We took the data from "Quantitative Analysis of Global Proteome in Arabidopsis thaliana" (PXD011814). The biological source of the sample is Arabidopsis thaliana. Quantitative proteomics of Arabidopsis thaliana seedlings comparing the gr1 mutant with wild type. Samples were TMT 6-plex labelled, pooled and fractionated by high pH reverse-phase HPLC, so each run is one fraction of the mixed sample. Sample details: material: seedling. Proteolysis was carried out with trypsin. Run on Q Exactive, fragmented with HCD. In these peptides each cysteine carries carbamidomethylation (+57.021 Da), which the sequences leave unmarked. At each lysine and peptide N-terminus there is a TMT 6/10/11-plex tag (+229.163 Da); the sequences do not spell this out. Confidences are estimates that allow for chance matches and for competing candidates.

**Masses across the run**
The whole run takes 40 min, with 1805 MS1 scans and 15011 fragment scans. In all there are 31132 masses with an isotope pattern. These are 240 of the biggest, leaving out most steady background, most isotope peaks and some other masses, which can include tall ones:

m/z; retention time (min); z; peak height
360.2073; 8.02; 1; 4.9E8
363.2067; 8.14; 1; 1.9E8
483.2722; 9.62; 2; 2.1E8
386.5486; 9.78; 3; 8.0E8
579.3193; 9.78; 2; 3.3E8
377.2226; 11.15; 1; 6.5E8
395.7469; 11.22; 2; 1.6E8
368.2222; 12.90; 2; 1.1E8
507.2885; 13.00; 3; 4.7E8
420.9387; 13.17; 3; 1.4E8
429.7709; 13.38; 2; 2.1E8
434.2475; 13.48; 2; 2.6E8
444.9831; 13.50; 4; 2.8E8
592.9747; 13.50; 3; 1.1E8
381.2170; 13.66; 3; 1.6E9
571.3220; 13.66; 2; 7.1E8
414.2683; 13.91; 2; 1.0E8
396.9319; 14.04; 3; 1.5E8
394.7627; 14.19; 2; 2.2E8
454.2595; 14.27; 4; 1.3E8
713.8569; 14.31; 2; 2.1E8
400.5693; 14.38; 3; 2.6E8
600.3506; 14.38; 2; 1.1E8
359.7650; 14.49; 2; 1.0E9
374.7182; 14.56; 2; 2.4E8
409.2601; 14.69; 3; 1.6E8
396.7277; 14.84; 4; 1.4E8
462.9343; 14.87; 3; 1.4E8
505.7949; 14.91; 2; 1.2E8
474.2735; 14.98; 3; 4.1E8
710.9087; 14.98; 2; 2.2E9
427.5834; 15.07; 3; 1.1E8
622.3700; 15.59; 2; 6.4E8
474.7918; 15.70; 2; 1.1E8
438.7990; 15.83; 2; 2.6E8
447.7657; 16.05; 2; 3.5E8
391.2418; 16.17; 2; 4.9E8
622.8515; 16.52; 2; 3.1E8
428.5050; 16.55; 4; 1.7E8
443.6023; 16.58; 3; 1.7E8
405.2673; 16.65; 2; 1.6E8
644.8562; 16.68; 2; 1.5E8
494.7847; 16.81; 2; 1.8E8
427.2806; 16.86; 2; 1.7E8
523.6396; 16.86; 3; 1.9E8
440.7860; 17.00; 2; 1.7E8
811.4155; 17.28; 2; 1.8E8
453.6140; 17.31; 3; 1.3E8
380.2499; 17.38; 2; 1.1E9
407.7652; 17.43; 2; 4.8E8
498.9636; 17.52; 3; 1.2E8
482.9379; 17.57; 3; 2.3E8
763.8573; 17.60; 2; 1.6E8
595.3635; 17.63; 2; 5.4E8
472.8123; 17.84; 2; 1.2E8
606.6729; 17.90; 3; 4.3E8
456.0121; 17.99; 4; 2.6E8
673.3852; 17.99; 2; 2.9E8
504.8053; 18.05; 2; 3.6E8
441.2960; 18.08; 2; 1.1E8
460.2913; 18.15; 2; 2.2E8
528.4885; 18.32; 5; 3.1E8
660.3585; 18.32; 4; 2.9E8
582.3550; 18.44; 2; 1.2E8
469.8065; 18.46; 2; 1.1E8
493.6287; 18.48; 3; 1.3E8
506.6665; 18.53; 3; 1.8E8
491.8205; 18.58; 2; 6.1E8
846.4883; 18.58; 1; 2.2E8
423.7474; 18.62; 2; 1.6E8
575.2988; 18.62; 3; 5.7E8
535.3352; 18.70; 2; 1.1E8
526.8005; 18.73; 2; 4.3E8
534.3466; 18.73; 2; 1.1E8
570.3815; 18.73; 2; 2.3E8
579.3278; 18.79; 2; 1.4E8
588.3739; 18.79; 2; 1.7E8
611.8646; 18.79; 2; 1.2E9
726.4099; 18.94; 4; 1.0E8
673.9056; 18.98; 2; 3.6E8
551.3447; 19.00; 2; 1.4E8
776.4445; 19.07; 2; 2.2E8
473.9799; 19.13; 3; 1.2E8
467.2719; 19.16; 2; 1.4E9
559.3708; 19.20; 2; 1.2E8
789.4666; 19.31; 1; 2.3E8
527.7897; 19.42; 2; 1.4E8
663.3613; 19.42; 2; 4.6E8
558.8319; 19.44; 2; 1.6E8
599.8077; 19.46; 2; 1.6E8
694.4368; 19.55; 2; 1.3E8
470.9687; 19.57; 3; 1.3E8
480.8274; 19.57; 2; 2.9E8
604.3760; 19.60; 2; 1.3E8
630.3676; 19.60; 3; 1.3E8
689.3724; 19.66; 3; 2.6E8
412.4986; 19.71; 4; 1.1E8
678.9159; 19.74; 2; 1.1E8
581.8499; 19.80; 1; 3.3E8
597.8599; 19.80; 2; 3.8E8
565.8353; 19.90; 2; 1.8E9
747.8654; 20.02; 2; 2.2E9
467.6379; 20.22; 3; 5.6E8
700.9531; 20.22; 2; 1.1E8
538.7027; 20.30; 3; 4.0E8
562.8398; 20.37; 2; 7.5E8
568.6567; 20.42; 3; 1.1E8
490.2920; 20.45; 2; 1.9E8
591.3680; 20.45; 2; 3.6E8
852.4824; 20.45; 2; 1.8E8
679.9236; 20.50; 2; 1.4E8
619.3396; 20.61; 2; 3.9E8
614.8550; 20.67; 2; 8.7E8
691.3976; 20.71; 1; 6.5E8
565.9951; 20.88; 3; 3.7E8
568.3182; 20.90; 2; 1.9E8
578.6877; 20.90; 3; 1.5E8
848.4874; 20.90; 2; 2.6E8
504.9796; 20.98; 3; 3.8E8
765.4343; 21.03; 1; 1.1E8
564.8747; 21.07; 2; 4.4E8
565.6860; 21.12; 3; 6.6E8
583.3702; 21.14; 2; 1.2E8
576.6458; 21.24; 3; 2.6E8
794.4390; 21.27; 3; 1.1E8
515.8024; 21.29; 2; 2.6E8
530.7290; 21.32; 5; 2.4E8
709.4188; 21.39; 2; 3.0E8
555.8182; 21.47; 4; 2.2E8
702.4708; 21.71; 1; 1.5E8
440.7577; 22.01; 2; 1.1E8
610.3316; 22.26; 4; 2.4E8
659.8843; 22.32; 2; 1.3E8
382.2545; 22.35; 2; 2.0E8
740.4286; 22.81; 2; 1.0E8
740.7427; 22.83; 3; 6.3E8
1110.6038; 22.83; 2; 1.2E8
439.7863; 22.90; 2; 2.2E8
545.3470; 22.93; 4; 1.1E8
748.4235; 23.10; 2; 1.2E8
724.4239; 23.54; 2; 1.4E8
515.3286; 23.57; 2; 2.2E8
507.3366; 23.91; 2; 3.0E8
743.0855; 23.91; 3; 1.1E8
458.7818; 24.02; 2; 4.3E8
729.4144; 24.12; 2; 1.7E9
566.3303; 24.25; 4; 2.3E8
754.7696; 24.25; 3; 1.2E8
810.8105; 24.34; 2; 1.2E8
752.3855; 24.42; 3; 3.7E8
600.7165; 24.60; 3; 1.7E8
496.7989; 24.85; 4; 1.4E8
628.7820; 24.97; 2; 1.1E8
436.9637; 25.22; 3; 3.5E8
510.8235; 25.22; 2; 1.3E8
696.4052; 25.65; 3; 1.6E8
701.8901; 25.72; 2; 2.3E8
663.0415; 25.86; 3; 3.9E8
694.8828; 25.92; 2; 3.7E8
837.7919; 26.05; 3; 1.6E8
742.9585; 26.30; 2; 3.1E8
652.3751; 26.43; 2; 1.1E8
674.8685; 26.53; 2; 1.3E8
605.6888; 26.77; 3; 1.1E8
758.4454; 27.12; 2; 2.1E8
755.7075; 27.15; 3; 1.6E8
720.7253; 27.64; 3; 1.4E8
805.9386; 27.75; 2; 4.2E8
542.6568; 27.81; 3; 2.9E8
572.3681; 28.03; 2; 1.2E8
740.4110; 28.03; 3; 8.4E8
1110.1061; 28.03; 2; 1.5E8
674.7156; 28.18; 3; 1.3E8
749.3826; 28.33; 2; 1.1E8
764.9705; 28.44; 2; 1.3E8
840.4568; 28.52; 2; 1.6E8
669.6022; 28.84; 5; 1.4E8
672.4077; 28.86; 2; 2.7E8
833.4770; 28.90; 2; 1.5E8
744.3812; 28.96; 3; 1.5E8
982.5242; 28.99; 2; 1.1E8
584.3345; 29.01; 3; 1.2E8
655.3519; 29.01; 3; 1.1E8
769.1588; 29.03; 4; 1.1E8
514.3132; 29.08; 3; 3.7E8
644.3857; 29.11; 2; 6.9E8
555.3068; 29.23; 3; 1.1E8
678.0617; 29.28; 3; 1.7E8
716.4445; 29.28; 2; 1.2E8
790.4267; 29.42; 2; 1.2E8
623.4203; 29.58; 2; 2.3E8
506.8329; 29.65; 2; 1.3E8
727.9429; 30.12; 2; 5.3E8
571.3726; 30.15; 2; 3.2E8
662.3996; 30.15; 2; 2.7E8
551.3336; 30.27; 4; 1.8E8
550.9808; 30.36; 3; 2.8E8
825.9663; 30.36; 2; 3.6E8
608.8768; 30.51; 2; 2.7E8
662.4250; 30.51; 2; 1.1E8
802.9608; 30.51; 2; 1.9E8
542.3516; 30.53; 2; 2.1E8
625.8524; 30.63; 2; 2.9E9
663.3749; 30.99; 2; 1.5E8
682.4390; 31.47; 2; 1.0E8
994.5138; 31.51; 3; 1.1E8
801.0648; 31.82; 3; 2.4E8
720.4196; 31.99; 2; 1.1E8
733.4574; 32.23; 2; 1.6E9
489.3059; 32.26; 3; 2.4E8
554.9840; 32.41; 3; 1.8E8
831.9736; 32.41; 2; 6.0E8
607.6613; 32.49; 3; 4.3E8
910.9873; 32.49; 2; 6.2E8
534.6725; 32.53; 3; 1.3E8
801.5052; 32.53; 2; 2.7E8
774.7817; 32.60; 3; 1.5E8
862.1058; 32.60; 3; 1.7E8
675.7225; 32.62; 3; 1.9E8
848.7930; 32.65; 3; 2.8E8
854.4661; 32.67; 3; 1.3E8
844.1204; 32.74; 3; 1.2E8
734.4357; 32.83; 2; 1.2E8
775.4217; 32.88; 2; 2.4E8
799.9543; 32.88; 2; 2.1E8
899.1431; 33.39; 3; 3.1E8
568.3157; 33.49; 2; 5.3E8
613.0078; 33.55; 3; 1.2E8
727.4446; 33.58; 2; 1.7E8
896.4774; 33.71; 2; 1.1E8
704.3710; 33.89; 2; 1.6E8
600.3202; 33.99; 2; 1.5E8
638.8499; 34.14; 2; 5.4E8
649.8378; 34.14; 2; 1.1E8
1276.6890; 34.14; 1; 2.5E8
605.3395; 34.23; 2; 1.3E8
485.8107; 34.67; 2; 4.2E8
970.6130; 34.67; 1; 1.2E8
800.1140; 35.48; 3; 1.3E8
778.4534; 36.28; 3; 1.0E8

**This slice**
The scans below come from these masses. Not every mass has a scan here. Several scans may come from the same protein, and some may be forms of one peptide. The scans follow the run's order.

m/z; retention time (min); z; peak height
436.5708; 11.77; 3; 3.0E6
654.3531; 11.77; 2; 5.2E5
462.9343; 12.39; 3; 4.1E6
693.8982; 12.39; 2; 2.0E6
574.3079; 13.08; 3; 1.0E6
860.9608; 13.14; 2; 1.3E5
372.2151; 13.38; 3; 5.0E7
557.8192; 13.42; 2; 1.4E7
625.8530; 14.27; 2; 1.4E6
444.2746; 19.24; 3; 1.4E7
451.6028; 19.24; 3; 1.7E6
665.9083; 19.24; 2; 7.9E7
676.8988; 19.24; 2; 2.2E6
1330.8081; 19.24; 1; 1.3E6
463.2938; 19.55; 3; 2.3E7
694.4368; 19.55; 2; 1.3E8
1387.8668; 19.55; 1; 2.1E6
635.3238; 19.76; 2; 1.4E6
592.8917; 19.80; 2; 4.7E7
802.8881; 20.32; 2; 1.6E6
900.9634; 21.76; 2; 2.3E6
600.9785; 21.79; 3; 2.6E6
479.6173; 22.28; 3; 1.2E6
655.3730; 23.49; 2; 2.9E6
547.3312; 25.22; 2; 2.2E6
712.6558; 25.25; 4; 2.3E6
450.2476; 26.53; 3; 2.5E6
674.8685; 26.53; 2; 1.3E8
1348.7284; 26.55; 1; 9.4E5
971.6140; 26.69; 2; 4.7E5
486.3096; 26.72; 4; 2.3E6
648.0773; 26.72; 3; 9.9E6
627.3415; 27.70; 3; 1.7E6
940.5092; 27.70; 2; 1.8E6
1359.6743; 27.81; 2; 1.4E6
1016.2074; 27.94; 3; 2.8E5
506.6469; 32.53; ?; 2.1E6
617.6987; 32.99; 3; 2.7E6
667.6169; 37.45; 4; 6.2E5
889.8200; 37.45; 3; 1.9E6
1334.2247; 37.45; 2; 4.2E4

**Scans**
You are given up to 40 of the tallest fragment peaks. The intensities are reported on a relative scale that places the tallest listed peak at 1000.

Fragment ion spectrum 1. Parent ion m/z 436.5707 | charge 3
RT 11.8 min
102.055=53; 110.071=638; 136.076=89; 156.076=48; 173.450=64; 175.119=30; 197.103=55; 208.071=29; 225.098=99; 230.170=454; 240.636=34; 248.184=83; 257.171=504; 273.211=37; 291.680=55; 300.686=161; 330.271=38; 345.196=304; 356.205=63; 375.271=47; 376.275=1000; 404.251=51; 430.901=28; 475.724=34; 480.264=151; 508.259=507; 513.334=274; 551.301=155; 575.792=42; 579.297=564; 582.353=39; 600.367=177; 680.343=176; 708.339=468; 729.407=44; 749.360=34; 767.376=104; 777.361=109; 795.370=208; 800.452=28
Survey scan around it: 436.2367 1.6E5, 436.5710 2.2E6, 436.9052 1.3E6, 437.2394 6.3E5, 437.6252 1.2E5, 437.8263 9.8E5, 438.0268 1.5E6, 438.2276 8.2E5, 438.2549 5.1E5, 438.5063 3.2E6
Ion assignments: 376.275 = y1 | 513.334 = y2 | 257.171 = y2++ | 600.367 = y3 | 300.686 = y3++ | 729.407 = y4 | 800.452 = y5 | 345.196 = b1 | 508.259 = b2 | 579.297 = b3 | 708.339 = b4 | 795.370 = b5 | 582.353 = y3-H2O | 291.680 = y3-H2O++ | 356.205 = y4-H2O++ | 777.361 = b5-H2O | 480.264 = a2 | 551.301 = a3 | 680.343 = a4 | 767.376 = a5 | 197.103 = int(SH-CO) | 225.098 = int(SH) | 102.055 = Imm-E | 110.071 = Imm-H | 136.076 = Imm-Y | 230.170 = tag ion
Putative peptide: DYAESHK
Match confidence: firm, 99%
From: L-ascorbate peroxidase 3 (APX3, Q42564)

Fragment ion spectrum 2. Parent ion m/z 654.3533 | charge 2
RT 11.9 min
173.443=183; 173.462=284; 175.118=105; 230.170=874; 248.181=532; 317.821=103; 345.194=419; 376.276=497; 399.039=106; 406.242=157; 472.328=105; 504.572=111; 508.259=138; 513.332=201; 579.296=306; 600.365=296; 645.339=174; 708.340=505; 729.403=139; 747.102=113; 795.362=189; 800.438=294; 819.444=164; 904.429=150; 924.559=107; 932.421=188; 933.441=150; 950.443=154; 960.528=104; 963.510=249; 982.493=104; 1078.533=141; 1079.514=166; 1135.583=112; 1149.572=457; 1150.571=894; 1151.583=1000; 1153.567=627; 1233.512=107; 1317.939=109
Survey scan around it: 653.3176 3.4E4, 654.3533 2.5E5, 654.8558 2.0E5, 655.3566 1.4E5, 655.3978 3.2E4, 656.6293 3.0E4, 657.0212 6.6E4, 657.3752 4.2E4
Same neutral mass as scan 1, at another charge and at about the same time. Recurring here: that scan's b3, b4, b5, y1, y2, y3, y4 and y5.
Ion assignments: 376.276 = y1 | 513.332 = y2 | 600.365 = y3 | 729.403 = y4 | 800.438 = y5 | 963.510 = y6 | 345.194 = b1 | 508.259 = b2 | 579.296 = b3 | 708.340 = b4 | 795.362 = b5 | 932.421 = b6 | 904.429 = a6 | 645.339 = parent-H2O++ | 230.170 = tag ion
Putative peptide: DYAESHK
Match confidence: firm, 99%
From: L-ascorbate peroxidase 3 (APX3, Q42564)

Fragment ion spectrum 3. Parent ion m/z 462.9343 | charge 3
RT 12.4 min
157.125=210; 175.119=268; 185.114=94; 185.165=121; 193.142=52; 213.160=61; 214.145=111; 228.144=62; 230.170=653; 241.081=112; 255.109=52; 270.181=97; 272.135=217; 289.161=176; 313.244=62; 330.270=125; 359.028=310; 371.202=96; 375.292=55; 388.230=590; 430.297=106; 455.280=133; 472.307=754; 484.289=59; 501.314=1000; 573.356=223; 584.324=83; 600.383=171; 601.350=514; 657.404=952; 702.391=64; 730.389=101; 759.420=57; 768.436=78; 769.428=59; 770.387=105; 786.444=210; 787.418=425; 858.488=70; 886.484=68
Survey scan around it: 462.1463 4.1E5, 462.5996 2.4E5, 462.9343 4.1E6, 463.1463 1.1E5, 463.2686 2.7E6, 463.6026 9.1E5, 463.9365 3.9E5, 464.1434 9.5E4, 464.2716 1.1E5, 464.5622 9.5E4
Ion assignments: 175.119 = y1 | 289.161 = y2 | 388.230 = y3 | 501.314 = y4 | 657.404 = y5 | 730.389 = b4 | 886.484 = b5 | 272.135 = y2-NH3 | 371.202 = y3-NH3 | 484.289 = y4-NH3 | 768.436 = y6-H2O | 769.428 = y6-NH3 | 702.391 = a4 | 858.488 = a5 | 185.165 = int(LV-CO) | 213.160 = int(LV) | 230.170 = tag ion
Putative peptide: EEIERLVNR
Match confidence: firm, 99%
From: Auxin-responsive protein (AT9943_LOCUS277, A0A7G2DNF5)

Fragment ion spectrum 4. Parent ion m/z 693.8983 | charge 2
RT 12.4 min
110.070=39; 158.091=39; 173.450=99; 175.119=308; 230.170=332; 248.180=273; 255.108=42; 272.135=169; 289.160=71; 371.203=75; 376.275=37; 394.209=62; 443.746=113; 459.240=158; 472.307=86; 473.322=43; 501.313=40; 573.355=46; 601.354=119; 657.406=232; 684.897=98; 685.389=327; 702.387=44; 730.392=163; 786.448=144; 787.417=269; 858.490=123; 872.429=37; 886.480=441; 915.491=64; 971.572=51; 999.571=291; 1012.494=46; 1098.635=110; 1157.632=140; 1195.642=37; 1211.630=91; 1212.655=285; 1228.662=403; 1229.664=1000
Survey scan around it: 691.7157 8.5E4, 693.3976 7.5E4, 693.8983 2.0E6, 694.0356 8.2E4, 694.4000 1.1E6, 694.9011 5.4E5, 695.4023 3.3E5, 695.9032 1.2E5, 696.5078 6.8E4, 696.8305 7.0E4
The same neutral mass as scan 3, at another charge and at about the same time. Recurring here: that scan's b4, b5, y1, y2, y4 and y5.
Ion assignments: 175.119 = y1 | 289.160 = y2 | 501.313 = y4 | 657.406 = y5 | 786.448 = y6 | 730.392 = b4 | 886.480 = b5 | 443.746 = b5++ | 999.571 = b6 | 1098.635 = b7 | 1212.655 = b8 | 158.091 = y1-NH3 | 272.135 = y2-NH3 | 371.203 = y3-NH3 | 1195.642 = b8-NH3 | 573.355 = a3 | 702.387 = a4 | 858.490 = a5 | 971.572 = a6 | 684.897 = parent-H2O++ | 685.389 = parent-NH3++ | 230.170 = tag ion
Putative peptide: EEIERLVNR
Match confidence: firm, 99%
From: Auxin-responsive protein (AT9943_LOCUS277, A0A7G2DNF5)

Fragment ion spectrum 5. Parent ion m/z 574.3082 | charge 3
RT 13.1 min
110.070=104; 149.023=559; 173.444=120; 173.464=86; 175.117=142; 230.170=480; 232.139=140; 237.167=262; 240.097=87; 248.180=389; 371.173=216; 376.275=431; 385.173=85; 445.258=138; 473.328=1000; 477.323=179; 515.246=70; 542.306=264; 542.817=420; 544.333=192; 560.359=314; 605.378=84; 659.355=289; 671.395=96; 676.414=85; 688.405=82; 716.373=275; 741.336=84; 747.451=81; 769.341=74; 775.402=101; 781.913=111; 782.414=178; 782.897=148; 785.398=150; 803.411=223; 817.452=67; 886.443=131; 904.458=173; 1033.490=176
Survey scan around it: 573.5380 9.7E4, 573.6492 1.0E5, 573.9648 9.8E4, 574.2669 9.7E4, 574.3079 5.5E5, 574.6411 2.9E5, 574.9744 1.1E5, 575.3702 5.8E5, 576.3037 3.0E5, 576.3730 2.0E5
Ion assignments: 376.275 = y1 | 473.328 = y2 | 237.167 = y2++ | 560.359 = y3 | 817.452 = y5 | 445.258 = b2 | 544.333 = b3 | 659.355 = b4 | 716.373 = b5 | 803.411 = b6 | 904.458 = b7 | 1033.490 = b8 | 671.395 = y4-NH3 | 785.398 = b6-H2O | 886.443 = b7-H2O | 230.170 = tag ion
Putative peptide: SQVDGSTEQSPK
Match confidence: firm, 99%
From: Auxin-responsive protein (AT9943_LOCUS277, A0A7G2DNF5)

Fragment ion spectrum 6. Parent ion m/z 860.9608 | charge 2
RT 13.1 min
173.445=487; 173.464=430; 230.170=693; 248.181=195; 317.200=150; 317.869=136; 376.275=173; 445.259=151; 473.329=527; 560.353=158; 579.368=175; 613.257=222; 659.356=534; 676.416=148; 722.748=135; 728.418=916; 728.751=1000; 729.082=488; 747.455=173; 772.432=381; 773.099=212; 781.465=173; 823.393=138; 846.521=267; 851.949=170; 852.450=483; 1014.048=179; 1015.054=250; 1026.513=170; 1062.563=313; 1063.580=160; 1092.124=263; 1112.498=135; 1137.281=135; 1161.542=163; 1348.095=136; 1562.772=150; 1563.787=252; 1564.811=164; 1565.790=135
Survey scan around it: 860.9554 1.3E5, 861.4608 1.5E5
Same neutral mass as scan 5, at another charge and at about the same time. Shared peaks include that scan's b2, b4, y1, y2 and y3.
Ion assignments: 376.275 = y1 | 473.329 = y2 | 560.353 = y3 | 1062.563 = y8 | 317.200 = b1 | 445.259 = b2 | 659.356 = b4 | 1161.542 = b9 | 851.949 = parent-H2O++ | 852.450 = parent-NH3++ | 230.170 = tag ion
Putative peptide: SQVDGSTEQSPK
Match confidence: firm, 99%
From: Auxin-responsive protein (AT9943_LOCUS277, A0A7G2DNF5)

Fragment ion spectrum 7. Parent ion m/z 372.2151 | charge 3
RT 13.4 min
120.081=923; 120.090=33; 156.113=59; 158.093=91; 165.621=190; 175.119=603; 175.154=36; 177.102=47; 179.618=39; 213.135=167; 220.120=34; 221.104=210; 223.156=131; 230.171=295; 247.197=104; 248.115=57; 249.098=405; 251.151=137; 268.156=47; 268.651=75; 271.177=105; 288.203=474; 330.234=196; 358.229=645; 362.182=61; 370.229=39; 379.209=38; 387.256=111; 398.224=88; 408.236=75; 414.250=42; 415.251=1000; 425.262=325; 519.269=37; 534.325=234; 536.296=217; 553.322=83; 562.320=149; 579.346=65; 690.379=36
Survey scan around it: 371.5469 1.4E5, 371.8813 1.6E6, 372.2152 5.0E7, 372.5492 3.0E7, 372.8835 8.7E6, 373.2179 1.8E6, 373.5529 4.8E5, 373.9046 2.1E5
Ion assignments: 175.119 = y1 | 288.203 = y2 | 425.262 = y3 | 213.135 = y3++ | 553.322 = y4 | 379.209 = y6++ | 358.229 = b1 | 415.251 = b2 | 562.320 = b3 | 690.379 = b4 | 158.093 = y1-NH3 | 271.177 = y2-NH3 | 408.236 = y3-NH3 | 536.296 = y4-NH3 | 268.651 = y4-NH3++ | 398.224 = b2-NH3 | 330.234 = a1 | 387.256 = a2 | 534.325 = a3 | 223.156 = int(HL-CO) | 251.151 = int(HL) | 120.081 = Imm-F | 230.171 = tag ion
Putative peptide: QGFQHLR
Match confidence: firm, 99%
From: L-ascorbate peroxidase 3 (APX3, Q42564)

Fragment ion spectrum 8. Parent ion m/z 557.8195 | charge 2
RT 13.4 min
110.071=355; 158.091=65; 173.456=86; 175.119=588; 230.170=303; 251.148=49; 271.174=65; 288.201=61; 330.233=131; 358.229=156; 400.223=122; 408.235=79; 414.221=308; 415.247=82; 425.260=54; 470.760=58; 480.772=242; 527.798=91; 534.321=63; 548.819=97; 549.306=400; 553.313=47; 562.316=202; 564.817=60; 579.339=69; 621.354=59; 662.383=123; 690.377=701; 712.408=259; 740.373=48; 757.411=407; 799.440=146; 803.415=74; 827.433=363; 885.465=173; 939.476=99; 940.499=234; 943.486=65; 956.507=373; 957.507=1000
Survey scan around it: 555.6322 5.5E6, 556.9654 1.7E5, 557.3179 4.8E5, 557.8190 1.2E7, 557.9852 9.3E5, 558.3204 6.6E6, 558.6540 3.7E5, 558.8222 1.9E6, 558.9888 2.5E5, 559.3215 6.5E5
Same neutral mass as scan 7, at another charge and at about the same time. Shared peaks include scan 7's b1, b2, b3, b4, y1, y2, y3 and y4.
Ion assignments: 175.119 = y1 | 288.201 = y2 | 425.260 = y3 | 553.313 = y4 | 757.411 = y6 | 358.229 = b1 | 415.247 = b2 | 562.316 = b3 | 690.377 = b4 | 827.433 = b5 | 414.221 = b5++ | 470.760 = b6++ | 158.091 = y1-NH3 | 271.174 = y2-NH3 | 408.235 = y3-NH3 | 740.373 = y6-NH3 | 330.233 = a1 | 534.321 = a3 | 662.383 = a4 | 799.440 = a5 | 548.819 = parent-H2O++ | 549.306 = parent-NH3++ | 251.148 = int(HL) | 110.071 = Imm-H | 230.170 = tag ion
Putative peptide: QGFQHLR
Match confidence: firm, 99%
From: L-ascorbate peroxidase 3 (APX3, Q42564)

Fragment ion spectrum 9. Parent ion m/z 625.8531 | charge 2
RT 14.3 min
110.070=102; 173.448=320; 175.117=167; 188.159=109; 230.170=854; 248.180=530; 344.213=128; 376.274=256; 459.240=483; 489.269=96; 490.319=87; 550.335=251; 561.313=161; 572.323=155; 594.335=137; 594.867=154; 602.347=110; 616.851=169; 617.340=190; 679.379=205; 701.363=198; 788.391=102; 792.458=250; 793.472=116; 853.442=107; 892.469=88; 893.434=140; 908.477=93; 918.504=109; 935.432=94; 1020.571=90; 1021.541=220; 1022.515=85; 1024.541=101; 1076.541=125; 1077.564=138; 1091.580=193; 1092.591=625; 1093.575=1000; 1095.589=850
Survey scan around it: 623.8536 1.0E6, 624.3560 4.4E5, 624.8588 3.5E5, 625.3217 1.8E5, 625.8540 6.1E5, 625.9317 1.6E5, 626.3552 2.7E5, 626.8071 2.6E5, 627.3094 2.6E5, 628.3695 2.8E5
Ion assignments: 376.274 = y1 | 550.335 = y3 | 679.379 = y4 | 792.458 = y5 | 344.213 = b1 | 459.240 = b2 | 572.323 = b3 | 701.363 = b4 | 788.391 = b5 | 616.851 = parent-H2O++ | 617.340 = parent-NH3++ | 230.170 = tag ion
Putative peptide: NDIESSK
Match confidence: good, 95%
From: Thylakoid lumenal 16.5 kDa protein, chloroplastic (At4g02530, O22773)

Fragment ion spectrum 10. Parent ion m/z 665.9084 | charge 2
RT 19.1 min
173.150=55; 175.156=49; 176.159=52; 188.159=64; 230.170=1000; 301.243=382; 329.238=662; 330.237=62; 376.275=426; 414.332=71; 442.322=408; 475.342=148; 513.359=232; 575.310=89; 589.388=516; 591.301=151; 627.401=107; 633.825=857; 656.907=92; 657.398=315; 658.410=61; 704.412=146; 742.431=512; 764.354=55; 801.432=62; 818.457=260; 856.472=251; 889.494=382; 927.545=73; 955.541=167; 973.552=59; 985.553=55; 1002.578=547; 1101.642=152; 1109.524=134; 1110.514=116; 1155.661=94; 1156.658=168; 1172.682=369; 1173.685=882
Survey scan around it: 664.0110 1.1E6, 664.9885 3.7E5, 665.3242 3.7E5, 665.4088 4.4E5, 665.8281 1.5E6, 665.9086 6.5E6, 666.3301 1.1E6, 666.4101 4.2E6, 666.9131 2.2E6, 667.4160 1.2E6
Ion assignments: 376.275 = y1 | 475.342 = y2 | 589.388 = y3 | 704.412 = y4 | 818.457 = y5 | 889.494 = y6 | 1002.578 = y7 | 329.238 = b1 | 442.322 = b2 | 513.359 = b3 | 627.401 = b4 | 742.431 = b5 | 856.472 = b6 | 955.541 = b7 | 801.432 = y5-NH3 | 985.553 = y7-NH3 | 301.243 = a1 | 414.332 = a2 | 927.545 = a7 | 656.907 = parent-H2O++ | 657.398 = parent-NH3++ | 230.170 = tag ion
Putative peptide: VLANDNVK
Match confidence: firm, 99%
From: Chaperonin 60 subunit beta 2, chloroplastic (CPN60B2, Q9LJE4)

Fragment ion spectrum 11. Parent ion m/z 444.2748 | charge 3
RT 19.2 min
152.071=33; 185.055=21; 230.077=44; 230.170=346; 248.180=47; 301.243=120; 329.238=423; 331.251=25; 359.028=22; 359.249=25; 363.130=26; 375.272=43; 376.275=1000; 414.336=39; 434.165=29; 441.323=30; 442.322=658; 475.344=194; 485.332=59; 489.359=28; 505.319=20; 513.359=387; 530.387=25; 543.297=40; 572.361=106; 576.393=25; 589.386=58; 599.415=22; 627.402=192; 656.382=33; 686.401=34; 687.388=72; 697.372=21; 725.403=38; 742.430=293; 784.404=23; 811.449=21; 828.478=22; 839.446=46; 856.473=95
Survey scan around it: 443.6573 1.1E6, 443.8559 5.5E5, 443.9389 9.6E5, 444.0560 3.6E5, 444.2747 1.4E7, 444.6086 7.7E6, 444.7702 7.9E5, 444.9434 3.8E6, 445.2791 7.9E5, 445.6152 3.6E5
Same neutral mass as scan 10, at another charge and at about the same time. Shared peaks include scan 10's b2, b3, b4, b5, b6, y1, y2 and y3.
Ion assignments: 376.275 = y1 | 475.344 = y2 | 589.386 = y3 | 329.238 = b1 | 442.322 = b2 | 513.359 = b3 | 627.402 = b4 | 742.430 = b5 | 856.473 = b6 | 359.249 = y1-NH3 | 572.361 = y3-NH3 | 686.401 = y4-H2O | 687.388 = y4-NH3 | 725.403 = b5-NH3 | 839.446 = b6-NH3 | 301.243 = a1 | 828.478 = a6 | 230.077 = int(ND) | 230.170 = tag ion
Putative peptide: VLANDNVK
Match confidence: firm, 99%
From: Chaperonin 60 subunit beta 2, chloroplastic (CPN60B2, Q9LJE4)

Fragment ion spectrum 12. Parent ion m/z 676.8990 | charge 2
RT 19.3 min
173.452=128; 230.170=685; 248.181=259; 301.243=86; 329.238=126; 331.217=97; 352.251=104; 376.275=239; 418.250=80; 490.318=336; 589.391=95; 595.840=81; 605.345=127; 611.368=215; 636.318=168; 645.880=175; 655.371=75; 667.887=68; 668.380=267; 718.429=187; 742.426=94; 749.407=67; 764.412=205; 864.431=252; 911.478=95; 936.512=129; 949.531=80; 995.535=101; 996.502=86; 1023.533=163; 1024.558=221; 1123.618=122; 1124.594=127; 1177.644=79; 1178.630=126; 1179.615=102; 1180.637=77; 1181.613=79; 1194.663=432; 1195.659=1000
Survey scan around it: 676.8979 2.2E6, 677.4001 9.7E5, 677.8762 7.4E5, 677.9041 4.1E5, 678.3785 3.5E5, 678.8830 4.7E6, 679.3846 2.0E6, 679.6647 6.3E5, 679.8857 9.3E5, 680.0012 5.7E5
Relative to scan 11, this peptide measures about 21.98 Da heavier. Recurring here: that scan's b1, y1 and y3. Moved by the same mass: that scan's b5 to 764.412.
Ion assignments: 376.275 = y1 | 589.391 = y3 | 911.478 = y6 | 1024.558 = y7 | 329.238 = b1 | 764.412 = b5 | 301.243 = a1 | 667.887 = parent-H2O++ | 668.380 = parent-NH3++ | 230.170 = tag ion
Putative peptide: VLANDNVK and a sodium ion in place of a proton (+21.982 Da), position not fixed by the fragments
Match confidence: good, 90%
From: Chaperonin 60 subunit beta 2, chloroplastic (CPN60B2, Q9LJE4)

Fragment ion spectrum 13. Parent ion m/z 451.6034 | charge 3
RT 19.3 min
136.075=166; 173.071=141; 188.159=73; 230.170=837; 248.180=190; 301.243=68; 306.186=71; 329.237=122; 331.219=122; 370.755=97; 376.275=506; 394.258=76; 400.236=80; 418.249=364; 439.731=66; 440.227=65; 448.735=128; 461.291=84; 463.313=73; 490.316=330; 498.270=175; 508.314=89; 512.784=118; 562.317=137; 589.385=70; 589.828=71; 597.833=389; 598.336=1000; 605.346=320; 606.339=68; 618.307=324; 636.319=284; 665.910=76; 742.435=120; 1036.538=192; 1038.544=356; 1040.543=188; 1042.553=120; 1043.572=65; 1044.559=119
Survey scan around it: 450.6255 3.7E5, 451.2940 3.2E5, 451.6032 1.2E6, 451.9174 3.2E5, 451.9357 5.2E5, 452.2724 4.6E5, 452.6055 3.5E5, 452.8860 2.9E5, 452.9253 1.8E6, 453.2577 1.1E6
Ion assignments: none made
Putative peptide: no reliable match

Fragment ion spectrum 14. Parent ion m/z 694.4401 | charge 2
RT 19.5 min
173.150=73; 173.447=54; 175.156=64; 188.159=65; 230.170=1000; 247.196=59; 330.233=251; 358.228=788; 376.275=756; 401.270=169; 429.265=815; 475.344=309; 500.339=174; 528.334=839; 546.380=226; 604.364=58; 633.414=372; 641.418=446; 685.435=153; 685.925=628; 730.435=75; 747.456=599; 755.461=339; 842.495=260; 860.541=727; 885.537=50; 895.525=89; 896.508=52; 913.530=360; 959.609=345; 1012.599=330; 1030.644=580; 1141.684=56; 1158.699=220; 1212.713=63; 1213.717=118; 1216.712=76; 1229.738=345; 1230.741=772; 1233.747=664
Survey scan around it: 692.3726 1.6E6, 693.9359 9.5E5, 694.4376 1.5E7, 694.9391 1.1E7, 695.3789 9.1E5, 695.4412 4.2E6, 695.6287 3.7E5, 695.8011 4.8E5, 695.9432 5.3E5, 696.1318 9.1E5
Ion assignments: 376.275 = y1 | 475.344 = y2 | 546.380 = y3 | 633.414 = y4 | 747.456 = y5 | 860.541 = y6 | 959.609 = y7 | 1030.644 = y8 | 358.228 = b1 | 429.265 = b2 | 528.334 = b3 | 641.418 = b4 | 755.461 = b5 | 842.495 = b6 | 913.530 = b7 | 1012.599 = b8 | 730.435 = y5-NH3 | 895.525 = b7-H2O | 896.508 = b7-NH3 | 330.233 = a1 | 401.270 = a2 | 500.339 = a3 | 885.537 = a7 | 685.435 = parent-H2O++ | 685.925 = parent-NH3++ | 230.170 = tag ion
Putative peptide: QAVLNSAVK
Match confidence: firm, 99%
From: Thylakoid lumenal 16.5 kDa protein, chloroplastic (At4g02530, O22773)

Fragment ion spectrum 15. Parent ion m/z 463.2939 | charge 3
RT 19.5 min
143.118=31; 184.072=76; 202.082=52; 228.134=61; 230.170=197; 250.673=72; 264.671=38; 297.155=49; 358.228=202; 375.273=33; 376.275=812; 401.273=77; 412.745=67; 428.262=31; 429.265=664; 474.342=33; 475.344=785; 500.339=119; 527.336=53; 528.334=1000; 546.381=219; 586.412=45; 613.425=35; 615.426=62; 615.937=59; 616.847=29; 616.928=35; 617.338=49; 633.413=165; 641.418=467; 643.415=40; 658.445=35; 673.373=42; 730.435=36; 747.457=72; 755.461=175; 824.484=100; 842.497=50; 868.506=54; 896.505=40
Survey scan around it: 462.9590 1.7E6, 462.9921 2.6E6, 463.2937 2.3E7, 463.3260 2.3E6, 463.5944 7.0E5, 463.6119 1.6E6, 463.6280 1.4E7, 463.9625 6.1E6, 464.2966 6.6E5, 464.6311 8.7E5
The same neutral mass as scan 14, at another charge and at about the same time. Shared peaks include scan 14's b4, b5, b6, y1, y2, y3, y4 and y5.
Ion assignments: 376.275 = y1 | 475.344 = y2 | 546.381 = y3 | 633.413 = y4 | 747.457 = y5 | 358.228 = b1 | 429.265 = b2 | 528.334 = b3 | 641.418 = b4 | 755.461 = b5 | 842.497 = b6 | 730.435 = y5-NH3 | 824.484 = b6-H2O | 896.505 = b7-NH3 | 401.273 = a2 | 500.339 = a3 | 613.425 = a4 | 184.072 = int(NS-H2O) | 202.082 = int(NS) | 228.134 = int(LN) | 230.170 = tag ion
Putative peptide: QAVLNSAVK
Match confidence: firm, 99%
From: Thylakoid lumenal 16.5 kDa protein, chloroplastic (At4g02530, O22773)

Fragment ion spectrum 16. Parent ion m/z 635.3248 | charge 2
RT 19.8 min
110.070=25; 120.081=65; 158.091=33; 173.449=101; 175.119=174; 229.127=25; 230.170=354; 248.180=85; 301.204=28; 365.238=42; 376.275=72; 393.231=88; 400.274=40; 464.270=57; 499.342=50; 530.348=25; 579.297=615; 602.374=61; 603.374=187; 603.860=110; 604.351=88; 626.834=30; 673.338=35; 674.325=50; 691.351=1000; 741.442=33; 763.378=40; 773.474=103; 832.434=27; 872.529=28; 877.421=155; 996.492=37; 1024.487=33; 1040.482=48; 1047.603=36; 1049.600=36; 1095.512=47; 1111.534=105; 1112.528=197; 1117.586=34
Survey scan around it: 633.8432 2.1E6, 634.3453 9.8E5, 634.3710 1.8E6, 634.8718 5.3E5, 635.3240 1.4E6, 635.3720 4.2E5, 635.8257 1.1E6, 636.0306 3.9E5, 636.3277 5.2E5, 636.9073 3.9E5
Ion assignments: 175.119 = y1 | 691.351 = y6 | 393.231 = b1 | 464.270 = b2 | 579.297 = b3 | 763.378 = b5 | 877.421 = b6 | 1024.487 = b7 | 1095.512 = b8 | 158.091 = y1-NH3 | 229.127 = y2-NH3 | 673.338 = y6-H2O | 674.325 = y6-NH3 | 365.238 = a1 | 996.492 = a7 | 120.081 = Imm-F | 230.170 = tag ion
Putative peptide: YADPSNFAR
Match confidence: firm, 99%
From: Protein SHORT ROOT IN SALT MEDIUM 1 (RSA1, F4IS91)

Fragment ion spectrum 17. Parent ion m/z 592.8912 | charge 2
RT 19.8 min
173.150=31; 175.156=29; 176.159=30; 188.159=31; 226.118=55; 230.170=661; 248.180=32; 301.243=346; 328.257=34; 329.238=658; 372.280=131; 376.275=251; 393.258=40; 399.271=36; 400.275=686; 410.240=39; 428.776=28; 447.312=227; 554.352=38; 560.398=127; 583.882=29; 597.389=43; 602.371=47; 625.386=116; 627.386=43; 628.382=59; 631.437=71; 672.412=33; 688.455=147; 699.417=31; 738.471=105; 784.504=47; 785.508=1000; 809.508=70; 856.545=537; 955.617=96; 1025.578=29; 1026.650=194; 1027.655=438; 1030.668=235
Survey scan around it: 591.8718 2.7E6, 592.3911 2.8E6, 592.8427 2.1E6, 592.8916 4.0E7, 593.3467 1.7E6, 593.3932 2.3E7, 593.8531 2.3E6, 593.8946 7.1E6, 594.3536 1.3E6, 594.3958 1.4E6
Ion assignments: 376.275 = y1 | 447.312 = y2 | 560.398 = y3 | 631.437 = y4 | 688.455 = y5 | 785.508 = y6 | 393.258 = y6++ | 856.545 = y7 | 428.776 = y7++ | 329.238 = b1 | 400.275 = b2 | 554.352 = b4 | 625.386 = b5 | 738.471 = b6 | 809.508 = b7 | 301.243 = a1 | 372.280 = a2 | 597.389 = a5 | 583.882 = parent-H2O++ | 226.118 = int(APG) | 410.240 = int(PGALA) | 230.170 = tag ion
Putative peptide: VAPGALAK
Match confidence: firm, 99%
From: Chorismate synthase, chloroplastic (EMB1144, P57720)

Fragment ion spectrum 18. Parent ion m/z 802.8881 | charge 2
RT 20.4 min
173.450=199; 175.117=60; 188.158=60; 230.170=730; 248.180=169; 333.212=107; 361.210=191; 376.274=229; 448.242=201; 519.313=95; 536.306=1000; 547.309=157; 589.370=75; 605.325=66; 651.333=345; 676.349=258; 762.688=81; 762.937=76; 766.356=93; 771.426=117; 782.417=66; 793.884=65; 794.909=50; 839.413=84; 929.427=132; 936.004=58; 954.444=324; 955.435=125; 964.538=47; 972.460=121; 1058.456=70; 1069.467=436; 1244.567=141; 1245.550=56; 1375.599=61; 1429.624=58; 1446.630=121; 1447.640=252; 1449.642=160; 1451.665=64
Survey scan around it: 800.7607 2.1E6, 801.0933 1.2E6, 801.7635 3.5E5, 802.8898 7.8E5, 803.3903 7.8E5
Ion assignments: 376.274 = y1 | 536.306 = y2 | 651.333 = y3 | 766.356 = y4 | 929.427 = y5 | 1058.456 = y6 | 1244.567 = y8 | 361.210 = b1 | 448.242 = b2 | 547.309 = b3 | 676.349 = b4 | 839.413 = b5 | 954.444 = b6 | 1069.467 = b7 | 333.212 = a1 | 519.313 = a3 | 793.884 = parent-H2O++ | 230.170 = tag ion
Putative peptide: MSVEYDN[+0.9840]CK
Match confidence: firm, 99%
From: Chaperonin 60 subunit beta 2, chloroplastic (CPN60B2, Q9LJE4)

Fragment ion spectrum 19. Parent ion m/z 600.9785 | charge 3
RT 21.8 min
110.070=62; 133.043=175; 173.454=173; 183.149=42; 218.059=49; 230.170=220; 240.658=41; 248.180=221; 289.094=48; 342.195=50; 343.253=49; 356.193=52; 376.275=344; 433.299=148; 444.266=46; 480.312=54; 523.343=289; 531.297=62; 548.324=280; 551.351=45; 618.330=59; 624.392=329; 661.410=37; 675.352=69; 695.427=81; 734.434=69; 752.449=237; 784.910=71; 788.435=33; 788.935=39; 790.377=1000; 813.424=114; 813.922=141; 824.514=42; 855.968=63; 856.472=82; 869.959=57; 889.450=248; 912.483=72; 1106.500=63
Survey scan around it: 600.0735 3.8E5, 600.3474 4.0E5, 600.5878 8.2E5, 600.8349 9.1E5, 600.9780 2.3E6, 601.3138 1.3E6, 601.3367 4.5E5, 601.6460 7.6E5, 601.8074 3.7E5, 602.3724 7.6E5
Ion assignments: 376.275 = y1 | 523.343 = y2 | 624.392 = y3 | 695.427 = y4 | 752.449 = y5 | 912.483 = y6 | 444.266 = b2 | 531.297 = b3 | 618.330 = b4 | 675.352 = b5 | 790.377 = b6 | 889.450 = b7 | 1106.500 = b9 | 734.434 = y5-H2O | 218.059 = int(CG) | 133.043 = Imm-C(cam) | 230.170 = tag ion
Putative peptide: VDSSGDVCGATFK
Match confidence: firm, 99%
From: DUF3700 domain-containing protein (At5g43830, A0A178U6D3)

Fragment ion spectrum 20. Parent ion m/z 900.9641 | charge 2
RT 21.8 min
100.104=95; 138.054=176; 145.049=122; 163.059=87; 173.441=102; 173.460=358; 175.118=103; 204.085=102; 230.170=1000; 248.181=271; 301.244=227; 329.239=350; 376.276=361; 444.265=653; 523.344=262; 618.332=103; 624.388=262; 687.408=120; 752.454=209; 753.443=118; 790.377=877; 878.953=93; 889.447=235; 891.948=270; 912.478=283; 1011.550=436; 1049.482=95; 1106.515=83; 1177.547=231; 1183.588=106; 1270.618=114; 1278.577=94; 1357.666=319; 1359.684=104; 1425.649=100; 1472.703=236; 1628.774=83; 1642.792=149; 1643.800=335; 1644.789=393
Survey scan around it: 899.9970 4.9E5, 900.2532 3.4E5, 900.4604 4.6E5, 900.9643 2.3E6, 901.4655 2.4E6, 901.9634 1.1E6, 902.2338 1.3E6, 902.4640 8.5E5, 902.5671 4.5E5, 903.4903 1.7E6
The same neutral mass as scan 19, in a different charge state and at about the same time. The peaks in common include scan 19's b6, b7, b9, y1, y2, y3, y5 and y6.
Ion assignments: 376.276 = y1 | 523.344 = y2 | 624.388 = y3 | 752.454 = y5 | 912.478 = y6 | 1011.550 = y7 | 1183.588 = y9 | 1270.618 = y10 | 1357.666 = y11 | 1472.703 = y12 | 329.239 = b1 | 444.265 = b2 | 618.332 = b4 | 790.377 = b6 | 889.447 = b7 | 1049.482 = b8 | 1106.515 = b9 | 1177.547 = b10 | 1278.577 = b11 | 1425.649 = b12 | 301.244 = a1 | 891.948 = parent-H2O++ | 230.170 = tag ion
Putative peptide: VDSSGDVCGATFK
Match confidence: firm, 99%
From: DUF3700 domain-containing protein (At5g43830, A0A178U6D3)

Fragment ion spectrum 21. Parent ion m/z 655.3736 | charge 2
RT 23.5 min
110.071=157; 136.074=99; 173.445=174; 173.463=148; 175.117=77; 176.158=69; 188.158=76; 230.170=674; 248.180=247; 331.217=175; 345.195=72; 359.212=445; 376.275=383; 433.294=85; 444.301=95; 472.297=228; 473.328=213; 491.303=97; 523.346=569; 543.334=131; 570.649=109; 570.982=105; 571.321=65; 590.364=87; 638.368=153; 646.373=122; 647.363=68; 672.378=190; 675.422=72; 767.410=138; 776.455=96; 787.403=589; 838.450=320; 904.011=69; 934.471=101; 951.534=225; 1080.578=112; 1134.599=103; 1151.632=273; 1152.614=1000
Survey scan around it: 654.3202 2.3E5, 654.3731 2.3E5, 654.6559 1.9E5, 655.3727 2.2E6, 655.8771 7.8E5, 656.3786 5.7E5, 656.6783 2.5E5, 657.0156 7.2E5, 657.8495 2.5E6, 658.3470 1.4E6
Ion assignments: 376.275 = y1 | 491.303 = y2 | 638.368 = y3 | 767.410 = y4 | 838.450 = y5 | 951.534 = y6 | 359.212 = b1 | 472.297 = b2 | 543.334 = b3 | 672.378 = b4 | 934.471 = b6 | 331.217 = a1 | 444.301 = a2 | 646.373 = parent-H2O++ | 230.170 = tag ion
Putative peptide: ELAEFDK
Match confidence: tentative, 45%
Alternatives: LEAEFDK (speculative, 30%)
The order of two neighbouring residues is in doubt.

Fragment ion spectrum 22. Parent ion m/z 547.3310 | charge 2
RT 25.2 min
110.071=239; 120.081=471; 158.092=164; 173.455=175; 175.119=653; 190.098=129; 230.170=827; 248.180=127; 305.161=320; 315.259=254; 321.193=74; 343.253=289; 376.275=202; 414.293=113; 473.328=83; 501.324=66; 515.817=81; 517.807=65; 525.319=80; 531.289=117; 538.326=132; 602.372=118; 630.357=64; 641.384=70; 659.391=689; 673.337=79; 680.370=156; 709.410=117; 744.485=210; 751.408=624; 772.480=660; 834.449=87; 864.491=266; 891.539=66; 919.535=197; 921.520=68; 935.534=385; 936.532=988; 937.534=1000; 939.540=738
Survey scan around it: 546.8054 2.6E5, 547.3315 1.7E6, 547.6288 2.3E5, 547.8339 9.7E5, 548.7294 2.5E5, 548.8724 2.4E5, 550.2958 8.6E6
Ion assignments: 175.119 = y1 | 680.370 = y6 | 751.408 = y7 | 343.253 = b1 | 414.293 = b2 | 501.324 = b3 | 602.372 = b4 | 659.391 = b5 | 772.480 = b6 | 919.535 = b7 | 158.092 = y1-NH3 | 305.161 = y2-NH3 | 641.384 = b5-H2O | 315.259 = a1 | 473.328 = a3 | 744.485 = a6 | 538.326 = parent-H2O++ | 120.081 = Imm-F | 230.170 = tag ion
Putative peptide: IASTGLFR
Match confidence: firm, 99%
From: Protochlorophyllide reductase B, chloroplastic (PORB, P21218)

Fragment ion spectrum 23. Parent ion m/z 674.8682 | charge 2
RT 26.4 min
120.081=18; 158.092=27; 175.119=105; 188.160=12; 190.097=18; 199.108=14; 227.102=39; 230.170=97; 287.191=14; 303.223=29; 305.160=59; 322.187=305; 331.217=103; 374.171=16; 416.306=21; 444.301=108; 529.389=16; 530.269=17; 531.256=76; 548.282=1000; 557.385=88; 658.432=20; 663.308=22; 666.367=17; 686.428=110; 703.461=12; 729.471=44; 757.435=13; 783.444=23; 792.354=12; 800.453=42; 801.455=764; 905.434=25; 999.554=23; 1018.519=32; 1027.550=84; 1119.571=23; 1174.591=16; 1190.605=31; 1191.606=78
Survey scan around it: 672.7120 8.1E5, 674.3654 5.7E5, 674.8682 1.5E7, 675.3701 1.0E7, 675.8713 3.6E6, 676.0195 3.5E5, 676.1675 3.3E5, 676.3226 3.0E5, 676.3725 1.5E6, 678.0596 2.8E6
Ion assignments: 175.119 = y1 | 322.187 = y2 | 548.282 = y4 | 663.308 = y5 | 792.354 = y6 | 905.434 = y7 | 1018.519 = y8 | 331.217 = b1 | 444.301 = b2 | 557.385 = b3 | 686.428 = b4 | 801.455 = b5 | 1027.550 = b7 | 158.092 = y1-NH3 | 305.160 = y2-NH3 | 530.269 = y4-H2O | 531.256 = y4-NH3 | 783.444 = b5-H2O | 303.223 = a1 | 416.306 = a2 | 529.389 = a3 | 658.432 = a4 | 999.554 = a7 | 199.108 = int(PE-CO) | 227.102 = int(PE) | 374.171 = int(PEF) | 120.081 = Imm-F | 230.170 = tag ion
Putative peptide: TLLEDPEFR
Match confidence: firm, 99%
From: L-ascorbate peroxidase 3 (APX3, Q42564)

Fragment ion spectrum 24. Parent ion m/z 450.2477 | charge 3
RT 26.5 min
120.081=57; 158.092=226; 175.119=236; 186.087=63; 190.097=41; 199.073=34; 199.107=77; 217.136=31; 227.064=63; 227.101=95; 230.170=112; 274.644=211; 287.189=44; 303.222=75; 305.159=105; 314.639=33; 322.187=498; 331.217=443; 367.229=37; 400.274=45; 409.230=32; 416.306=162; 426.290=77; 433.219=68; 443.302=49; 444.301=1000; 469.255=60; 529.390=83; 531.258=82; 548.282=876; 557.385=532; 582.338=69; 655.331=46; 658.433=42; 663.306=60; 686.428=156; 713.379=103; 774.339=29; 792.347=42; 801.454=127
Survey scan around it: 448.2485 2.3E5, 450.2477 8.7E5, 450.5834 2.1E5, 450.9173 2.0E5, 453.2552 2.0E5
Same neutral mass as scan 23, at another charge and at about the same time. Shared peaks include that scan's b3, b4, b5, y1, y2, y4, y5 and y6.
Ion assignments: 175.119 = y1 | 322.187 = y2 | 548.282 = y4 | 274.644 = y4++ | 663.306 = y5 | 792.347 = y6 | 331.217 = b1 | 444.301 = b2 | 557.385 = b3 | 686.428 = b4 | 801.454 = b5 | 158.092 = y1-NH3 | 305.159 = y2-NH3 | 433.219 = y3-H2O | 531.258 = y4-NH3 | 774.339 = y6-H2O | 426.290 = b2-H2O | 303.222 = a1 | 416.306 = a2 | 529.390 = a3 | 658.433 = a4 | 199.107 = int(PE-CO) | 227.101 = int(PE) | 120.081 = Imm-F | 230.170 = tag ion
Putative peptide: TLLEDPEFR
Match confidence: firm, 99%
From: L-ascorbate peroxidase 3 (APX3, Q42564)

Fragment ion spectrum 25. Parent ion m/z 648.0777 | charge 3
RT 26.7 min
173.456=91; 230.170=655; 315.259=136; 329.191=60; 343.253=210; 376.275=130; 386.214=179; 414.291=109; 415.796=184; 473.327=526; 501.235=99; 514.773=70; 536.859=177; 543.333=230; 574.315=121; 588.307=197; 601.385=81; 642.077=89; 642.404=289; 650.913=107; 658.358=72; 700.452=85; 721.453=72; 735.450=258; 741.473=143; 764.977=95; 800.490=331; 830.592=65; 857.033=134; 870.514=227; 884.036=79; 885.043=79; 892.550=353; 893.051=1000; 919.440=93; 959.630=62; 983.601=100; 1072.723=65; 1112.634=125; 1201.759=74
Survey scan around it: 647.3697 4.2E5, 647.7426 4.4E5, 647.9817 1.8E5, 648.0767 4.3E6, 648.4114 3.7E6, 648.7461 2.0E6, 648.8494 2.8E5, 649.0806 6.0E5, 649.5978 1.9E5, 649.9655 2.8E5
Ion assignments: 376.275 = y1 | 473.327 = y2 | 830.592 = y3 | 415.796 = y3++ | 959.630 = y4 | 1072.723 = y5 | 536.859 = y5++ | 1201.759 = y6 | 601.385 = y6++ | 650.913 = y7++ | 700.452 = y8++ | 764.977 = y9++ | 800.490 = y10++ | 343.253 = b1 | 414.291 = b2 | 543.333 = b3 | 642.404 = b4 | 741.473 = b5 | 870.514 = b6 | 983.601 = b7 | 1112.634 = b8 | 735.450 = b9++ | 315.259 = a1 | 642.077 = parent-H2O+++ | 230.170 = tag ion
Putative peptide: IAEVVELEKPK
Match confidence: firm, 99%
From: Histidinol-phosphate aminotransferase 1, chloroplastic (HISN6A, B9DHD3)

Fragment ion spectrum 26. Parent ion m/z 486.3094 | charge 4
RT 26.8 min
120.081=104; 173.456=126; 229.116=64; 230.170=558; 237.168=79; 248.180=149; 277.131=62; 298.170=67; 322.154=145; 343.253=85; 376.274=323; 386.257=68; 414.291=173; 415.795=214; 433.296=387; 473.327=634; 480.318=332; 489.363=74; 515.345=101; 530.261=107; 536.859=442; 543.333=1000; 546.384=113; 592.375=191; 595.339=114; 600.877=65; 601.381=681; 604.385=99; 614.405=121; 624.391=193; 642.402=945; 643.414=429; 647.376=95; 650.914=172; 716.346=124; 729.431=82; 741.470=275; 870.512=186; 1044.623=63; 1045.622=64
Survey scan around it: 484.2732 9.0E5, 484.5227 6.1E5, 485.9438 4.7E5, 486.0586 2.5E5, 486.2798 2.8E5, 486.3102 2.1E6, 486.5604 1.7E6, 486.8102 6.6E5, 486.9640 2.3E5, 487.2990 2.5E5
Same neutral mass as scan 25, in a different charge state and at about the same time. Shared peaks include that scan's b5, b6, y1, y2, y3++, y5++, y6++ and y7++.
Ion assignments: 376.274 = y1 | 473.327 = y2 | 237.168 = y2++ | 415.795 = y3++ | 480.318 = y4++ | 536.859 = y5++ | 601.381 = y6++ | 650.914 = y7++ | 343.253 = b1 | 414.291 = b2 | 543.333 = b3 | 642.402 = b4 | 741.470 = b5 | 870.512 = b6 | 592.375 = y6-H2O++ | 624.391 = b4-H2O | 614.405 = a4 | 229.116 = int(EV) | 729.431 = int(ELEK) | 230.170 = tag ion
Putative peptide: IAEVVELEKPK
Match confidence: firm, 99%
From: Histidinol-phosphate aminotransferase 1, chloroplastic (HISN6A, B9DHD3)

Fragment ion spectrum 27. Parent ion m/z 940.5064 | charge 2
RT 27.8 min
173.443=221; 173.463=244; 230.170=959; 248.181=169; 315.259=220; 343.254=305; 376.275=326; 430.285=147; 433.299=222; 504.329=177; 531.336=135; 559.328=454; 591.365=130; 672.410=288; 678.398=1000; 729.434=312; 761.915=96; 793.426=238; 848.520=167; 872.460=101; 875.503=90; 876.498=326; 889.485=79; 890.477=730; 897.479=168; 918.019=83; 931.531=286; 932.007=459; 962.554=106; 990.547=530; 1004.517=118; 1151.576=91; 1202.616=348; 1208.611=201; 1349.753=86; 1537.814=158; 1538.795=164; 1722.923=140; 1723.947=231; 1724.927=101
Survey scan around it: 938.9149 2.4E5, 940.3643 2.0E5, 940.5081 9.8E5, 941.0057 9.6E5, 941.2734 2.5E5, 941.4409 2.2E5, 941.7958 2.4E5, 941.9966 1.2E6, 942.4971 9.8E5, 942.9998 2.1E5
Ion assignments: 376.275 = y1 | 433.299 = y2 | 504.329 = y3 | 591.365 = y4 | 678.398 = y5 | 793.426 = y6 | 890.477 = y7 | 1004.517 = y8 | 1151.576 = y9 | 1208.611 = y10 | 343.254 = b1 | 430.285 = b2 | 559.328 = b3 | 672.410 = b4 | 729.434 = b5 | 876.498 = b6 | 990.547 = b7 | 1202.616 = b9 | 872.460 = y7-H2O | 315.259 = a1 | 531.336 = a3 | 962.554 = a7 | 932.007 = parent-NH3++ | 230.170 = tag ion
Putative peptide: LSELGFNPN[+0.9840]SSAGK
Match confidence: good, 90%
From: L-ascorbate peroxidase 3 (APX3, Q42564)

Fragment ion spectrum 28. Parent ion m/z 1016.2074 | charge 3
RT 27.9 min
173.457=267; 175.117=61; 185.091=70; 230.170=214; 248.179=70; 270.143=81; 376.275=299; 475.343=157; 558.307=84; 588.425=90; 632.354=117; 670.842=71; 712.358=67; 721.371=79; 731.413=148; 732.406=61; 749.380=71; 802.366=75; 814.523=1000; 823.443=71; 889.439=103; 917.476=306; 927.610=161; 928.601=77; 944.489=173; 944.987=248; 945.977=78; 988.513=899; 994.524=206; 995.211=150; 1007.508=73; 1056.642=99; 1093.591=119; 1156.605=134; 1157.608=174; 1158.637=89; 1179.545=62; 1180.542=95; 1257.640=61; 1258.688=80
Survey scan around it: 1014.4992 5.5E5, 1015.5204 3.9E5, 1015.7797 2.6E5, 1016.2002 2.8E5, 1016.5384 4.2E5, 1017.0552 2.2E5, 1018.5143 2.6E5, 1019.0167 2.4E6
Ion assignments: 376.275 = y1 | 475.343 = y2 | 588.425 = y3 | 814.523 = y5 | 927.610 = y6 | 1056.642 = y7 | 731.413 = b5 | 917.476 = b7 | 988.513 = b8 | 1156.605 = b10 | 1257.640 = b11 | 270.143 = int(PAT) | 230.170 = tag ion | 1157.608 = b10 M+1
Putative peptide: ATTEVGEAPATTTEAETTELPEIVK
Match confidence: firm, 99%
From: Protein CURVATURE THYLAKOID 1B, chloroplastic (CURT1B, Q8LCA1)

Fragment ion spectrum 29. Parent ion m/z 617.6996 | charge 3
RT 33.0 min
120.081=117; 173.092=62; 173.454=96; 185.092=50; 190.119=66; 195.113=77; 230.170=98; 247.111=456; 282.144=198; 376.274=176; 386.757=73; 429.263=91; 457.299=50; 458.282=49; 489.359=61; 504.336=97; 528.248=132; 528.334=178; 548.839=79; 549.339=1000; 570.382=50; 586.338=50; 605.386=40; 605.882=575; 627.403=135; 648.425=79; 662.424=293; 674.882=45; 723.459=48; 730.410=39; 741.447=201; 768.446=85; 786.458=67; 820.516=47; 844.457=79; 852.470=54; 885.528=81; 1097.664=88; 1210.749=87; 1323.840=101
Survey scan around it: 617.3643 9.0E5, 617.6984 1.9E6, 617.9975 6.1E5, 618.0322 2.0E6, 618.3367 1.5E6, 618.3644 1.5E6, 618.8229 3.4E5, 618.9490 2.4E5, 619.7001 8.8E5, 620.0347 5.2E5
Ion assignments: 247.111 = y2 | 528.248 = y5 | 386.757 = b3++ | 1097.664 = b6 | 549.339 = b6++ | 1210.749 = b7 | 605.882 = b7++ | 1323.840 = b8 | 662.424 = b8++ | 185.092 = int(PS) | 195.113 = int(PP) | 282.144 = int(PPS) | 230.170 = tag ion
Putative peptide: AKNPLDLLPPSPM
Match confidence: fair, 70%
From: Probable elongation factor 1-gamma 2 (At1g57720, Q9FVT2) (or a close relative), if the peptide is right

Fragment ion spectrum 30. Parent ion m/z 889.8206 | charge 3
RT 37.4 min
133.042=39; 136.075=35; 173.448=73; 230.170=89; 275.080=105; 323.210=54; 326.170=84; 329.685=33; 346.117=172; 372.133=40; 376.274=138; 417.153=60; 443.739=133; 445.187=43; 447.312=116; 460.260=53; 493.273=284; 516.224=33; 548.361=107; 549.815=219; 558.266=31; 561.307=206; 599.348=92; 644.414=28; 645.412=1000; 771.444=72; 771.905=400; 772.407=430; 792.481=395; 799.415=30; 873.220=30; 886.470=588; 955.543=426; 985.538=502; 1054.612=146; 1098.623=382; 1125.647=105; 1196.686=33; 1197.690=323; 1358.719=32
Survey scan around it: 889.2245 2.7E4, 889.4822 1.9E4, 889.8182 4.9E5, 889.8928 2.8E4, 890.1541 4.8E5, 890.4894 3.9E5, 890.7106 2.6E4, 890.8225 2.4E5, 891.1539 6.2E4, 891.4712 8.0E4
Ion assignments: 376.274 = y1 | 447.312 = y2 | 548.361 = y3 | 645.412 = y4 | 323.210 = y4++ | 792.481 = y5 | 955.543 = y6 | 1054.612 = y7 | 1125.647 = y8 | 1196.686 = y9 | 460.260 = b2 | 561.307 = b3 | 771.444 = b5 | 886.470 = b6 | 985.538 = b7 | 1098.623 = b8 | 1197.690 = b9 | 275.080 = int(CN) | 326.170 = int(PLD) | 346.117 = int(CNA) | 417.153 = int(CNAA) | 445.187 = int(VCNA) | 133.042 = Imm-C(cam) | 136.075 = Imm-Y | 230.170 = tag ion
Putative peptide: TETPLDVLVCNAAVYFPTAK
Match confidence: firm, 99%
From: Protochlorophyllide reductase B, chloroplastic (PORB, P21218)

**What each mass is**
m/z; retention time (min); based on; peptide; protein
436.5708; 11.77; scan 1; DYAESHK; APX3
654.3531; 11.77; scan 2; DYAESHK; APX3
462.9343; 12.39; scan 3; EEIERLVNR; Auxin-responsive protein (A0A7G2DNF5)
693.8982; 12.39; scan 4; EEIERLVNR; Auxin-responsive protein (A0A7G2DNF5)
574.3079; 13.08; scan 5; SQVDGSTEQSPK; Auxin-responsive protein (A0A7G2DNF5)
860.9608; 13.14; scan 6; SQVDGSTEQSPK; Auxin-responsive protein (A0A7G2DNF5)
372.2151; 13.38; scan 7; QGFQHLR; APX3
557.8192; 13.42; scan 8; QGFQHLR; APX3
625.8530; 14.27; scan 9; NDIESSK; At4g02530
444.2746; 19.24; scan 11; VLANDNVK; CPN60B2
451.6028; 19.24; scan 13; unassigned; -
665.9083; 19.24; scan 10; VLANDNVK; CPN60B2
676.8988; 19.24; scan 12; VLANDNVK with a sodium ion in place of a proton (+21.982 Da); the site is not settled; CPN60B2
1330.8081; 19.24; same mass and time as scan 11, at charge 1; VLANDNVK; CPN60B2
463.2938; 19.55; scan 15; QAVLNSAVK; At4g02530
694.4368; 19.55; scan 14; QAVLNSAVK; At4g02530
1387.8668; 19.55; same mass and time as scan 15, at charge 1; QAVLNSAVK; At4g02530
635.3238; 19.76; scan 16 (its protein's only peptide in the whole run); YADPSNFAR; RSA1 (rests on one peptide)
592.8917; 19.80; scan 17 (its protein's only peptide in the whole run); VAPGALAK; EMB1144 (rests on one peptide)
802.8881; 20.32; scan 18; MSVEYDN[+0.9840]CK; CPN60B2
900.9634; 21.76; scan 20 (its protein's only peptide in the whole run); VDSSGDVCGATFK; DUF3700 domain-containing protein (A0A178U6D3) (rests on one peptide)
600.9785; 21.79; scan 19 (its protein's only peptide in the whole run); VDSSGDVCGATFK; DUF3700 domain-containing protein (A0A178U6D3) (rests on one peptide)
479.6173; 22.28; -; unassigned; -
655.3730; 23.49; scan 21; ELAEFDK (only a guess); -
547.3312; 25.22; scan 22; IASTGLFR; PORB
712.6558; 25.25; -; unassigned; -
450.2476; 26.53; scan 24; TLLEDPEFR; APX3
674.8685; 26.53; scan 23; TLLEDPEFR; APX3
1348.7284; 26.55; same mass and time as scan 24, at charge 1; TLLEDPEFR; APX3
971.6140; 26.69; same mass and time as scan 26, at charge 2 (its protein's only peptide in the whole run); IAEVVELEKPK; HISN6A (rests on one peptide)
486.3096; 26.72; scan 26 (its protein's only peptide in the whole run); IAEVVELEKPK; HISN6A (rests on one peptide)
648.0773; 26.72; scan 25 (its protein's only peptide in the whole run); IAEVVELEKPK; HISN6A (rests on one peptide)
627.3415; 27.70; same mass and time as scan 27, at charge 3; LSELGFNPN[+0.9840]SSAGK; APX3
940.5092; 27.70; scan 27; LSELGFNPN[+0.9840]SSAGK; APX3
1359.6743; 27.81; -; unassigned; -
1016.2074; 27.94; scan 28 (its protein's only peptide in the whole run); ATTEVGEAPATTTEAETTELPEIVK; CURT1B (rests on one peptide)
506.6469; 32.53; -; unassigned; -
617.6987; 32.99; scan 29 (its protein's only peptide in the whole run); AKNPLDLLPPSPM (uncertain); At1g57720 (or a close relative), if the peptide is right (rests on one peptide)
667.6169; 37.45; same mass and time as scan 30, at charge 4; TETPLDVLVCNAAVYFPTAK; PORB
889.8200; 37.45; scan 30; TETPLDVLVCNAAVYFPTAK; PORB
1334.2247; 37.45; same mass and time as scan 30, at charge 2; TETPLDVLVCNAAVYFPTAK; PORB

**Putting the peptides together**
- Scans 1, 2, 7, 8, 23, 24 and 27: 4 peptides of L-ascorbate peroxidase 3 (APX3, Q42564). These scans cover residues 134-140, 207-215, 231-237 and 239-252 of its 287 residues.
- Scans 3, 4, 5 and 6: 2 peptides of Auxin-responsive protein (AT9943_LOCUS277, A0A7G2DNF5). These scans cover residues 301-312 and 1302-1310 of its 1621 residues.
- Scans 9, 14 and 15: 2 peptides of Thylakoid lumenal 16.5 kDa protein, chloroplastic (At4g02530, O22773). These scans cover residues 99-107 and 184-190 of its 216 residues.
- Scans 10, 11, 12 and 18: 2 peptides of Chaperonin 60 subunit beta 2, chloroplastic (CPN60B2, Q9LJE4). These scans cover residues 261-269 and 521-528 of its 596 residues.
- Scans 22 and 30: 2 peptides of Protochlorophyllide reductase B, chloroplastic (PORB, P21218). These scans cover residues 163-182 and 310-317 of its 401 residues.